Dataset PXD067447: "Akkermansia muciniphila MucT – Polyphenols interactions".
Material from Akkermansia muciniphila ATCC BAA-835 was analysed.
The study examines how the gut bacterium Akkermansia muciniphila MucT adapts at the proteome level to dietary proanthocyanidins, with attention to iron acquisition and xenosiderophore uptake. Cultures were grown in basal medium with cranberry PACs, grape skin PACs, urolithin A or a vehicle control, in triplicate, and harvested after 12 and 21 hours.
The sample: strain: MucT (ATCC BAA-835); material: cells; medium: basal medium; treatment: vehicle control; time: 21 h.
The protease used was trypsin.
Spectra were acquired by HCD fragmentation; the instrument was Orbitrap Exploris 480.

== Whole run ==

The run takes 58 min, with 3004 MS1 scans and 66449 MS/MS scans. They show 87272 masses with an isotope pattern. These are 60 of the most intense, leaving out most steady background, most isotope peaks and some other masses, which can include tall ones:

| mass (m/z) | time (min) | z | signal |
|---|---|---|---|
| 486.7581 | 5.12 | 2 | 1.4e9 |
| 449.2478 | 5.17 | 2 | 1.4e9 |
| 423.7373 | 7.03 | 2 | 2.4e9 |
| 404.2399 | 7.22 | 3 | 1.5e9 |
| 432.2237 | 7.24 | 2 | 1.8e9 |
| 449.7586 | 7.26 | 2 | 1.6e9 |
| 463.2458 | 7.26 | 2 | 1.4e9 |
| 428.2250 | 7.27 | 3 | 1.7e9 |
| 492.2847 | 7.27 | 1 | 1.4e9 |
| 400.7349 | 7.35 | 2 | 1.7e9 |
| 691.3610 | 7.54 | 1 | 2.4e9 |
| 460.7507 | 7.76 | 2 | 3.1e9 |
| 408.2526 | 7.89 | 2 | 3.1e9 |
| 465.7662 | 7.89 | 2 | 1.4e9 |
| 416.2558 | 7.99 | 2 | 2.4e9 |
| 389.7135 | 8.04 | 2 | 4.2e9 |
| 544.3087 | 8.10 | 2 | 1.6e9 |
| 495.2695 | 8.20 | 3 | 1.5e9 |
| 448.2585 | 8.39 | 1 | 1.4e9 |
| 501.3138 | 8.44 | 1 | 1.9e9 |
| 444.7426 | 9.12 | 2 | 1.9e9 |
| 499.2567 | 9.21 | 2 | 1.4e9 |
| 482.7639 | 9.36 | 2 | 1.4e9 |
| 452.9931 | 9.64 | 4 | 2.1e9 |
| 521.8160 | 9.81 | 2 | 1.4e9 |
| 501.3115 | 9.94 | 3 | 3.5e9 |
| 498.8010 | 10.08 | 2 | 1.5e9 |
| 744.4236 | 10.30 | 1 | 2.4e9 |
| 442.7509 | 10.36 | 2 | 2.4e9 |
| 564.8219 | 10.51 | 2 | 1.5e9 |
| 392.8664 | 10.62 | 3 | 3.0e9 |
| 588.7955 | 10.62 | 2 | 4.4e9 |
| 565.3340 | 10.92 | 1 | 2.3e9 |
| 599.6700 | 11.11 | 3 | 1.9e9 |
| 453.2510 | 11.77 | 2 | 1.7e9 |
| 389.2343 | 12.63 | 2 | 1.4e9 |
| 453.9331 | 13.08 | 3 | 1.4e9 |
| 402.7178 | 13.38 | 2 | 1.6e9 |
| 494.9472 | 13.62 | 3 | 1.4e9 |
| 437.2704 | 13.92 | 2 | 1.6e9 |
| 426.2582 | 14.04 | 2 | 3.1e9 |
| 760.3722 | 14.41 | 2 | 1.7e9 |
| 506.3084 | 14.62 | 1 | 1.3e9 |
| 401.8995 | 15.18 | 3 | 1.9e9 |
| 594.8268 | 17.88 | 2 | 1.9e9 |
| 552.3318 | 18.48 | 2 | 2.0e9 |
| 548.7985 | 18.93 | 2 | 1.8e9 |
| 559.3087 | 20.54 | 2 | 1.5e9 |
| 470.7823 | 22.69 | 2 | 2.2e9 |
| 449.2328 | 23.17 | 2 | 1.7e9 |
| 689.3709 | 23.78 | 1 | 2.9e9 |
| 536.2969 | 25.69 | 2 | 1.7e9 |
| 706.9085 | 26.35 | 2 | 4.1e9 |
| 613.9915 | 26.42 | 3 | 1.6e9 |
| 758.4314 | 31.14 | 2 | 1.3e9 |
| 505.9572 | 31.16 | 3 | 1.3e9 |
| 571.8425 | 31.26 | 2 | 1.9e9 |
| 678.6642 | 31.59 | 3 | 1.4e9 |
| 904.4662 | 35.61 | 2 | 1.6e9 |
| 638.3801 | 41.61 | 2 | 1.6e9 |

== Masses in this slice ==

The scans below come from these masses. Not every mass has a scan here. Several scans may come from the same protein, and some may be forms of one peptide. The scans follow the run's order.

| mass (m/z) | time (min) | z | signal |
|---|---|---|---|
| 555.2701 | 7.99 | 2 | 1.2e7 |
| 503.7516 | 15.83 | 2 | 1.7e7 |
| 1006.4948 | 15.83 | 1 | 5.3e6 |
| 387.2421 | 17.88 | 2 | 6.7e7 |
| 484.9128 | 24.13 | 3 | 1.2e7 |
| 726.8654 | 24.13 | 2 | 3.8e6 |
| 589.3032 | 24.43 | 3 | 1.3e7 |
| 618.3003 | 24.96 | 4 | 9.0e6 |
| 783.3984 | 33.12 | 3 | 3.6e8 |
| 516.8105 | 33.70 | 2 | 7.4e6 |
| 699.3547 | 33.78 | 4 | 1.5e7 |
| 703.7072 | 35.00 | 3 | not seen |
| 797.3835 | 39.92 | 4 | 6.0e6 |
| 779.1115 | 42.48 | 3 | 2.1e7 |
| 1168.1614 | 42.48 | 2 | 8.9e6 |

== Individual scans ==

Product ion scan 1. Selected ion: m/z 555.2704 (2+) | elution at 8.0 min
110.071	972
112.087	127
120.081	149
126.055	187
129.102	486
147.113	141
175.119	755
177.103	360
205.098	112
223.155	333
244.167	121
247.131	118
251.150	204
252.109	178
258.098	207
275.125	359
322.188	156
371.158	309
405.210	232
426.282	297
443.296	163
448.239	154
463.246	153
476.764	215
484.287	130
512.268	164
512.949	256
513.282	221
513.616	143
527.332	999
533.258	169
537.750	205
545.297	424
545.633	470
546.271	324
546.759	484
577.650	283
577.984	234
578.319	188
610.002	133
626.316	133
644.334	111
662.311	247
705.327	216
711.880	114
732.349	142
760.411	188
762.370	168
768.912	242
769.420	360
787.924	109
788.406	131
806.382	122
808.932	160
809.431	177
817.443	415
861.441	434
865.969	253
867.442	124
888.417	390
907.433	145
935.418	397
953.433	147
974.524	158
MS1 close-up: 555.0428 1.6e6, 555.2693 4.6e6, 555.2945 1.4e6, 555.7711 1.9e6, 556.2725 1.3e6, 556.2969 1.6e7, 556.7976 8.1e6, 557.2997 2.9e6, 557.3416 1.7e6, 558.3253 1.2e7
Likeliest peptide: GFSRQETER - 0.99
Annotation:
ion	m/z
imm(R-17)	112.087
imm(F)	120.081
y1	175.119
a2	177.103
b2	205.098
y3	405.210
b4	448.239
precursor-18^2	546.271
precursor-17^2	546.759
y5	662.311
b6	705.327
b7	806.382
y7-17	888.417
a8	907.433
b8	935.418

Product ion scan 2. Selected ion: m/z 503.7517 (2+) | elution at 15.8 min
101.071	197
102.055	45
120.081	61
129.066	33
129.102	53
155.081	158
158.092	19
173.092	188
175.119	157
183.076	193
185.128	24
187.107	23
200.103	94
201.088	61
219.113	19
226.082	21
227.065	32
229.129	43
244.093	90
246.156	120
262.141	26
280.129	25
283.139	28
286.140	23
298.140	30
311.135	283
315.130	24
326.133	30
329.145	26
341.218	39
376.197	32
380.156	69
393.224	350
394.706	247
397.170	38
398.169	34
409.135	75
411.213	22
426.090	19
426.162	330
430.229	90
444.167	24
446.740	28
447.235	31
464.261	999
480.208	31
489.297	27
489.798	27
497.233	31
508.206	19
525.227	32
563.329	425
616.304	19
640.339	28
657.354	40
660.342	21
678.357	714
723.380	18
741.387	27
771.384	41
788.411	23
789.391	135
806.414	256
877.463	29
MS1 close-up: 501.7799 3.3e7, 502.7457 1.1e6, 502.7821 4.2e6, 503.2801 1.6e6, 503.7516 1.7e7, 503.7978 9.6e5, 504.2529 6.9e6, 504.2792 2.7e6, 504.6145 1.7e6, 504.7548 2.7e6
Likeliest peptide: EAQDVAFAR - 0.99
Annotation:
ion	m/z
imm(Q)	101.071
a1	102.055
imm(F)	120.081
y1-17	158.092
a2	173.092
y1	175.119
b2-18	183.076
internal AQ	200.103
b2	201.088
internal AF	219.113
y2-17	229.129
internal QD	244.093
y2	246.156
internal DVA	286.140
b3-18	311.135
internal AQD	315.130
b3	329.145
y3-17	376.197
y3	393.224
y7-18^2	394.706
b4-18	426.162
y8-18^2	430.229
b4	444.167
y4-17	447.235
y4	464.261
b5-18	525.227
y5	563.329
y6-18	660.342
y6	678.357
y7-18	788.411
y7-17	789.391
y7	806.414

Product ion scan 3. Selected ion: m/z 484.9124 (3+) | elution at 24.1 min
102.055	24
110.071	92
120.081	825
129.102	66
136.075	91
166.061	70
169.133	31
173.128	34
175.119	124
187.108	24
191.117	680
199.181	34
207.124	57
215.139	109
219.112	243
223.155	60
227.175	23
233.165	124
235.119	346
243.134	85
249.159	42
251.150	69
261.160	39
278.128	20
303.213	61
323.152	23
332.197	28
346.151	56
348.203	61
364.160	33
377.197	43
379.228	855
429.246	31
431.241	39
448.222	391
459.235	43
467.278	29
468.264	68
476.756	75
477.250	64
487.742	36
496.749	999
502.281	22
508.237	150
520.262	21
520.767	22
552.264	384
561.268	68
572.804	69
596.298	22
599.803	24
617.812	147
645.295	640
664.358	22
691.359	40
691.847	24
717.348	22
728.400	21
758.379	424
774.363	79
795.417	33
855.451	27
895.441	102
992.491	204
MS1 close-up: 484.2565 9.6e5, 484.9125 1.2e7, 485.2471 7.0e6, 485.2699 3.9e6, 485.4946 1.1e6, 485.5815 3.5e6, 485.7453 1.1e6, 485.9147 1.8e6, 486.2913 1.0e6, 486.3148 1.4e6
Likeliest peptide: AFIEPHIHMVCR - 0.99
Annotation:
ion	m/z
imm(E)	102.055
imm(H)	110.071
imm(F)	120.081
y1	175.119
a2	191.117
internal PH-28	207.124
internal IE-28	215.139
b2	219.112
internal HI-28	223.155
internal FI-28	233.165
internal PH	235.119
internal IE	243.134
internal HI	251.150
internal FI	261.160
y2	278.128
y5^2	323.152
b3	332.197
internal EPH-18	346.151
internal PHI	348.203
internal EPH	364.160
y3	377.197
y7^2	448.222
y8^2	496.749
y4	508.237
y9-18^2	552.264
y9^2	561.268
y10^2	617.812
y5	645.295
y6	758.379
y7	895.441
y8	992.491

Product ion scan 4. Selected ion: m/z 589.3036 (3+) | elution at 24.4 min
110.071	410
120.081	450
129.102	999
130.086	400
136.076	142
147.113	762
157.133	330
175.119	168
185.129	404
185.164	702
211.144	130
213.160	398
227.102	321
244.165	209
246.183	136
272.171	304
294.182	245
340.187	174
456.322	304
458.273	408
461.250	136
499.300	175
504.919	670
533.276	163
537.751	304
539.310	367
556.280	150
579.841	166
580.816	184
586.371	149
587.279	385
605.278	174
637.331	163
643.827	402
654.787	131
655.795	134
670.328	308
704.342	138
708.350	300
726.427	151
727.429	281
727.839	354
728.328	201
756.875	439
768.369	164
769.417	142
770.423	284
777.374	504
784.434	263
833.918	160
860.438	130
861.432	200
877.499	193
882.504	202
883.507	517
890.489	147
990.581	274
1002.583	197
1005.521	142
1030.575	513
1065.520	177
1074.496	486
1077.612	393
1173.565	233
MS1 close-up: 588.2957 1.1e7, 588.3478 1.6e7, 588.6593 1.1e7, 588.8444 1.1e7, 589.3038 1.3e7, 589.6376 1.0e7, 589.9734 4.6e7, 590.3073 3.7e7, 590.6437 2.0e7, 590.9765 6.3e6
Likeliest peptide: VLVDHCEEHTFPLVK - 0.99
Annotation:
ion	m/z
imm(H)	110.071
imm(F)	120.081
y1-18	129.102
y1-17	130.086
y1	147.113
a2	185.164
b2	213.160
y2	246.183
y4	456.322
y14^3	556.280
b11^2	655.795
y11^2	670.328
y12^2	727.839
y13-18^2	768.369
y13^2	777.374
y14^2	833.918

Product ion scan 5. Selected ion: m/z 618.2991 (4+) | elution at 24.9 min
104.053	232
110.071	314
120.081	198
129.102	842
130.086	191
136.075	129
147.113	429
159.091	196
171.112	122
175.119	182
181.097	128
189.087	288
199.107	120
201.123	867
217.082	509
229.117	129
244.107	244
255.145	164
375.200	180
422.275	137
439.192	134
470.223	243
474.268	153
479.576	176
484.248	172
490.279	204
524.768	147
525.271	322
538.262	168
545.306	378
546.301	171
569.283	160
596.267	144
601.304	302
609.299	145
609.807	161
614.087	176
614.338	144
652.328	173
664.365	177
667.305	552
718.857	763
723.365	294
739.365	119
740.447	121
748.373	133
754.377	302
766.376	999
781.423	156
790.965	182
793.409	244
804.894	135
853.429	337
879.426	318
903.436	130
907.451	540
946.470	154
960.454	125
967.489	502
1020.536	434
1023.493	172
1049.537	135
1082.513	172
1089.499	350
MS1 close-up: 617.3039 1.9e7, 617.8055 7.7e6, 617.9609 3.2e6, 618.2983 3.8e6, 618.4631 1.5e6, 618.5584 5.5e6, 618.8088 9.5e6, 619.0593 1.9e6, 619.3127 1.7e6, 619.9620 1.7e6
Likeliest peptide: no confident match

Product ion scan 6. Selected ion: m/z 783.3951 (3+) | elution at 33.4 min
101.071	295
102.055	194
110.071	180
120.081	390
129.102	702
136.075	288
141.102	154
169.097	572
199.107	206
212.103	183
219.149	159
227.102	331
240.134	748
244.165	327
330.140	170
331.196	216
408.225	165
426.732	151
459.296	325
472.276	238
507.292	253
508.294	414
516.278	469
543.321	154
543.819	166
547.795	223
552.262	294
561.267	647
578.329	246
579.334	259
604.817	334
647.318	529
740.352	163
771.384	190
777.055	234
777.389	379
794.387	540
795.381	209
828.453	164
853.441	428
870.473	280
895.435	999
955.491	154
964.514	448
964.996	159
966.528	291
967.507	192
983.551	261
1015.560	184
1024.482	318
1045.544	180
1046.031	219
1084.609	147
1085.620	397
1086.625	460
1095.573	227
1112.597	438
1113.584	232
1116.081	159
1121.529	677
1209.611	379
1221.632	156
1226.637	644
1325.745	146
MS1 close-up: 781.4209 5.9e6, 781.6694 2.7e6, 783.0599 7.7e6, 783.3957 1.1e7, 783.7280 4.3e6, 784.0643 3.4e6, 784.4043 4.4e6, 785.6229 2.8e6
Likeliest peptide: QETERLLLENPETFMGQSPK at M+1 - 0.99
Annotation:
ion	m/z
a1	101.071
imm(E)	102.055
imm(F)	120.081
y1-18	129.102
internal PE-28	199.107
internal NP	212.103
internal PE	227.102
y2	244.165
y3	331.196
b7-18^2	426.732
y5	516.278
b9-18^2	547.795
y10-18^2	552.262
y10^2	561.267
b10-18^2	604.817
y6	647.318
b6-17	740.352
precursor-18^3	777.055
b13^2	777.389
y7	794.387
b7-17	853.441
b7	870.473
y8	895.435
b8-17	966.528
b8	983.551
y9	1024.482
b9-17	1095.573
b9	1112.597
y10	1121.529
b10-17	1209.611
b10	1226.637

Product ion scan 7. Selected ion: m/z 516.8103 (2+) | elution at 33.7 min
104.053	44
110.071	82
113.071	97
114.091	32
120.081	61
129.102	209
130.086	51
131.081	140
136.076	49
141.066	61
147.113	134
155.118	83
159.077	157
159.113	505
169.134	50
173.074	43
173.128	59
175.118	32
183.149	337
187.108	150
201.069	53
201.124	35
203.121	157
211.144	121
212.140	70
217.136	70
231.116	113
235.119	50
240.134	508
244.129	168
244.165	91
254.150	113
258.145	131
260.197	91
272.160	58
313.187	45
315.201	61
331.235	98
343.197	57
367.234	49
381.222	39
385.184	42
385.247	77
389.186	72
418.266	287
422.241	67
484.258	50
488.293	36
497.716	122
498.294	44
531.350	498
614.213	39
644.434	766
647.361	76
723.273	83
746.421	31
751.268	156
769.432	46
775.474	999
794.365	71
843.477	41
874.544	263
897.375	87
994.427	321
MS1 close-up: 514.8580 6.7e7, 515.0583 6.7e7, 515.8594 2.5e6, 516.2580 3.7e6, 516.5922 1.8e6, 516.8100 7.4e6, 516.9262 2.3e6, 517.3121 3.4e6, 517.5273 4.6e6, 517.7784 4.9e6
Likeliest peptide: GTVMILSALK - 0.99
Annotation:
ion	m/z
imm(M)	104.053
y1-18	129.102
y1-17	130.086
a2	131.081
b2-18	141.066
y1	147.113
b2	159.077
internal TV-28	173.128
internal TV	201.124
internal VM-28	203.121
internal VM	231.116
b3-18	240.134
internal LSA-18	254.150
b3	258.145
y2	260.197
internal LSA	272.160
y3	331.235
internal ILSA	385.247
b4	389.186
y4	418.266
b5-18	484.258
y5	531.350
y6	644.434
y7	775.474
y8	874.544
Likely co-fragmented peptide: SVGVPIPCFCYHPK (3+, m/z 516.26): b2 187.108, b3 244.129, y2 244.165, b4 343.197, y3 381.222, y6 794.365, y7 897.375, y8 994.427

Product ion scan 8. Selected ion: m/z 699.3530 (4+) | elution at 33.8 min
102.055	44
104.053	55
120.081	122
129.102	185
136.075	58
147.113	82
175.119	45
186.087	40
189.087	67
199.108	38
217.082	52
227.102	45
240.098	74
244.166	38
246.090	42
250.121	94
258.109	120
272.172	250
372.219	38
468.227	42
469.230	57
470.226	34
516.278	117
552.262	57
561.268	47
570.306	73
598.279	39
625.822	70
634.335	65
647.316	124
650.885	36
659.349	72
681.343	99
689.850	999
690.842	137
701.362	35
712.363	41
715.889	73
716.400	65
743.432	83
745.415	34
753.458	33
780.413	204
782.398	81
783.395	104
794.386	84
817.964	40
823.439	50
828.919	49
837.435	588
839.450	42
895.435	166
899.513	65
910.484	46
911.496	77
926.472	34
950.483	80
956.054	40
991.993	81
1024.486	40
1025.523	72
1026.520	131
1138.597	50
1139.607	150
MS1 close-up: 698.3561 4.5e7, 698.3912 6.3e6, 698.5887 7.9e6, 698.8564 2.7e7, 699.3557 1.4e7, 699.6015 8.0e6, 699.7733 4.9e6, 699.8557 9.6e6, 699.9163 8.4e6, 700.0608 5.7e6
Likeliest peptide: GFSRQETERLLLENPETFMGQSPK - 0.90
Annotation:
ion	m/z
imm(E)	102.055
imm(M)	104.053
imm(F)	120.081
y1-18	129.102
y1	147.113
y2	244.166
y5	516.278
y10-18^2	552.262
y10^2	561.268
y6	647.316
b11^2	659.349
b12^2	715.889
b13^2	780.413
y7	794.386
b14-17^2	828.919
b14^2	837.435
y8	895.435
b16^2	950.483
b17-18^2	991.993
y9	1024.486

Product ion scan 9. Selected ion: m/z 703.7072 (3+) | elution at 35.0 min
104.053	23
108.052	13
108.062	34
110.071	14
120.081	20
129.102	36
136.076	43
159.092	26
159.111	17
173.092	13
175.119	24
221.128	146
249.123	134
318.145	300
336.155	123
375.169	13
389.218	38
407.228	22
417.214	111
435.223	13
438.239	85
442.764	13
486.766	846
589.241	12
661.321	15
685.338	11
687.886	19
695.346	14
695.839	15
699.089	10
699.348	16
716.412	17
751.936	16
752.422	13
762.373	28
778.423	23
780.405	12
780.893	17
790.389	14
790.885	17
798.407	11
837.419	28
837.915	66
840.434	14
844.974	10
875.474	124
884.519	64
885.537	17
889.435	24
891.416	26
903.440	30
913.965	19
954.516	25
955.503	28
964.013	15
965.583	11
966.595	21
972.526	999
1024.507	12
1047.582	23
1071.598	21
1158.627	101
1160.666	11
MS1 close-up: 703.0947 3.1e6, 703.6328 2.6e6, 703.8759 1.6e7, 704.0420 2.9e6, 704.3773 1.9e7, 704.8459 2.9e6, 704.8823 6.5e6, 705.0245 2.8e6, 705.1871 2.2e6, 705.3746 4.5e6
Likeliest peptide: EAGYWAGLTLYPTSKLNPK - 0.90
Annotation:
ion	m/z
y1-18	129.102
imm(Y)	136.076
imm(W)	159.092
a2	173.092
y8^2	442.764
b5-18	589.241
y13^2	716.412
y14^2	751.936
y15^2	844.974
y8	884.519
y9	1047.582
y10	1160.666
Likely co-fragmented peptide: TFSVPPGFQSALR (2+, m/z 703.87): y1 175.119, b2 249.123, b3 336.155, b4 435.223, y7 778.423, y8 875.474, y9 972.526, y10 1071.598, y11 1158.627

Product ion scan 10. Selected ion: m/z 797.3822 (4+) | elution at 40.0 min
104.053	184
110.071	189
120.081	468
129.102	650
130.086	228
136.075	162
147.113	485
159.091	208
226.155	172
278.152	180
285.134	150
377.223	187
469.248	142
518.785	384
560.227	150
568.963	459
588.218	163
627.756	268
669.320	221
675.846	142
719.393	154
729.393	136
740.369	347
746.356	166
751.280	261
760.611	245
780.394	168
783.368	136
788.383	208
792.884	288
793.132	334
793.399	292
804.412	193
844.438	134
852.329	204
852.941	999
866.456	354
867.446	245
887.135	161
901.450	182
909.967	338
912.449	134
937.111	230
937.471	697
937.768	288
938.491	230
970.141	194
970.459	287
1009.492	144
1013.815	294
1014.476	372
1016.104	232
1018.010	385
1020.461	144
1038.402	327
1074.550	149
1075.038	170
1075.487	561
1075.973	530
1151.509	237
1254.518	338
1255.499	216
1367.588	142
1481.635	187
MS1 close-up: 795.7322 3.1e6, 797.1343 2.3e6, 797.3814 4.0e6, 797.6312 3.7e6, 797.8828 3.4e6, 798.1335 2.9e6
Likeliest peptide: FGMDHYTWLCINPKEAQDVAFARDVMK at M+1 - 0.99
Annotation:
ion	m/z
imm(M)	104.053
imm(H)	110.071
imm(F)	120.081
y1-18	129.102
y1-17	130.086
imm(Y)	136.075
y1	147.113
imm(W)	159.091
internal PK	226.155
y2	278.152
y3	377.223
y8^2	469.248
y9^2	518.785
a5	560.227
y15^3	568.963
b5	588.218
b10^2	627.756
internal PKEAQD	669.320
y12^2	675.846
y6	719.393
y13^2	740.369
b6	751.280
precursor-17^4	792.884
precursor-17^4 iso1	793.132
y14^2	804.412
y15-17^2	844.438
b7	852.329
y15^2	852.941
y7	866.456
y16-17^2	901.450
y16^2	909.967
y23^3	912.449
b24^3	937.111
b25^3	970.141
y18-17^2	1009.492
b26^3	1013.815
y18^2	1018.010
b8	1038.402
y19^2	1074.550
b18^2	1075.487
b9	1151.509
b10	1254.518
b11	1367.588
b12	1481.635

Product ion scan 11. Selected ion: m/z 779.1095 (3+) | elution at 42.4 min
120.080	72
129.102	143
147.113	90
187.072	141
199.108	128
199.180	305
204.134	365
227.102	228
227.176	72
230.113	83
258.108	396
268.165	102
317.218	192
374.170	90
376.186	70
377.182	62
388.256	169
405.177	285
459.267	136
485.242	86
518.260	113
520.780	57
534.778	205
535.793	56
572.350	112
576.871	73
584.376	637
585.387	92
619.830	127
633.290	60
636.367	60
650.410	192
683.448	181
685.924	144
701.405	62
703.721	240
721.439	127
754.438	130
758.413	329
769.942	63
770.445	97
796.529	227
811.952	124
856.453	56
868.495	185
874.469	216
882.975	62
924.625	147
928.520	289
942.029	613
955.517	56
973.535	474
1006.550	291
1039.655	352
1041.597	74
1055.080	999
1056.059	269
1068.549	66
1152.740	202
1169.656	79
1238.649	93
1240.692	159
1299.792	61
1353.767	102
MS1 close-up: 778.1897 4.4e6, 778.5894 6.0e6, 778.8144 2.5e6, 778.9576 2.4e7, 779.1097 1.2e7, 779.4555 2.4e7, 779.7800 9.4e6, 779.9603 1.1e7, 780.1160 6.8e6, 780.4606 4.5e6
Likeliest peptide: LIPEFIDRPNVLGIGEIGLNR - 0.99
Annotation:
ion	m/z
imm(F)	120.080
a2	199.180
b2	227.176
internal PEF	374.170
internal FID	376.186
y4	459.267
y5	572.350
y19^3	703.721
y14^2	754.438
y7	758.413
y15^2	811.952
y16^2	868.495
y9	928.520
y17^2	942.029
y18^2	1006.550
y10	1041.597
y19^2	1055.080
Likely co-fragmented peptide: DAAFLDKLVPVALGK (2+, m/z 778.96): y1 147.113, b2 187.072, y2 204.134, b3 258.108, y3 317.218, y4 388.256, b4 405.177, b5 518.260, y6 584.376, b6 633.290, y7 683.448, y8 796.529, b8 874.469, y9 924.625, b9 973.535, y10 1039.655, y11 1152.740, b11 1169.656, b12 1240.692

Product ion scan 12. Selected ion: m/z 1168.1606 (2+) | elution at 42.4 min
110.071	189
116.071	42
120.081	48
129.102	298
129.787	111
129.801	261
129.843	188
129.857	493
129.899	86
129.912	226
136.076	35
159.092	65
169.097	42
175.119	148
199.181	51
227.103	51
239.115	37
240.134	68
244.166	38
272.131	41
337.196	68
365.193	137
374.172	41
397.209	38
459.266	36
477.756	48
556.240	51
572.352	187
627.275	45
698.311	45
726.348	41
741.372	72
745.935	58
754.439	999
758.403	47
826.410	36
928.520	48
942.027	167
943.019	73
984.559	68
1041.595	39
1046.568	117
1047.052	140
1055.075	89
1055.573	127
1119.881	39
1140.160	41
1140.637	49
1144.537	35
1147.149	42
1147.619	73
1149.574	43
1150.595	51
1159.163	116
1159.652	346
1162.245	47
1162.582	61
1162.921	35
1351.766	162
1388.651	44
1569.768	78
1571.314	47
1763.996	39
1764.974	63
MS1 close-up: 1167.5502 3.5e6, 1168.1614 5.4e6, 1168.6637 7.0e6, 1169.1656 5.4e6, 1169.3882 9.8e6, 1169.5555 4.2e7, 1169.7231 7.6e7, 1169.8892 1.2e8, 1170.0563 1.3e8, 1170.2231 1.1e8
The same neutral mass as scan 11, at another charge and at about the same time. Recurring here: that scan's y4, y5, y9, y10, y14^2, y17^2 and y19^2.
Likeliest peptide: LIPEFIDRPNVLGIGEIGLNR - 0.99
Annotation:
ion	m/z
imm(F)	120.081
y1	175.119
a2	199.181
internal PE	227.103
y2-17	272.131
internal PEF	374.172
y4	459.266
y5	572.352
y14-17^2	745.935
y14^2	754.439
y9	928.520
y17^2	942.027
b8	984.559
y10	1041.595
y19-17^2	1046.568
y19^2	1055.075
y19^2 iso1	1055.573
precursor-18^2	1159.163
precursor-17^2	1159.652
y13	1351.766

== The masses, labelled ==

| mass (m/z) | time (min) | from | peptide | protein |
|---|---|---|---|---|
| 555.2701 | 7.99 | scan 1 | GFSRQETER | TatD-related deoxyribonuclease (B2UQT2) |
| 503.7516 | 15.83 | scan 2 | EAQDVAFAR | TatD-related deoxyribonuclease (B2UQT2) |
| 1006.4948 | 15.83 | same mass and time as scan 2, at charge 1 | EAQDVAFAR | TatD-related deoxyribonuclease (B2UQT2) |
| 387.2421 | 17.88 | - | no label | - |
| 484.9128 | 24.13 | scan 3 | AFIEPHIHMVCR | TatD-related deoxyribonuclease (B2UQT2) |
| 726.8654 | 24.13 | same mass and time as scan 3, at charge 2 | AFIEPHIHMVCR | TatD-related deoxyribonuclease (B2UQT2) |
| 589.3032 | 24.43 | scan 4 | VLVDHCEEHTFPLVK | TatD-related deoxyribonuclease (B2UQT2) |
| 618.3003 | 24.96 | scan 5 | no label | - |
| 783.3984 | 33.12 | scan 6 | QETERLLLENPETFMGQSPK at M+1 | TatD-related deoxyribonuclease (B2UQT2) |
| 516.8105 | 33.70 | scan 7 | GTVMILSALK | TatD-related deoxyribonuclease (B2UQT2) |
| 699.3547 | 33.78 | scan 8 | GFSRQETERLLLENPETFMGQSPK | TatD-related deoxyribonuclease (B2UQT2) |
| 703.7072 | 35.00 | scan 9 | EAGYWAGLTLYPTSKLNPK | TatD-related deoxyribonuclease (B2UQT2) |
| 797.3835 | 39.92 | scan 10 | FGMDHYTWLCINPKEAQDVAFARDVMK at M+1 | TatD-related deoxyribonuclease (B2UQT2) |
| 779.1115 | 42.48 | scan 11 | LIPEFIDRPNVLGIGEIGLNR | TatD-related deoxyribonuclease (B2UQT2) |
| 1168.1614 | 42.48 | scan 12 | LIPEFIDRPNVLGIGEIGLNR | TatD-related deoxyribonuclease (B2UQT2) |

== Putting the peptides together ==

- Scans 1, 2, 3, 4, 6, 7, 8, 9, 10, 11 and 12: 10 peptides of TatD-related deoxyribonuclease (Amuc_0988, B2UQT2). These scans cover residues 3-14, 65-112, 148-157, 167-200 and 241-264 of its 271 residues.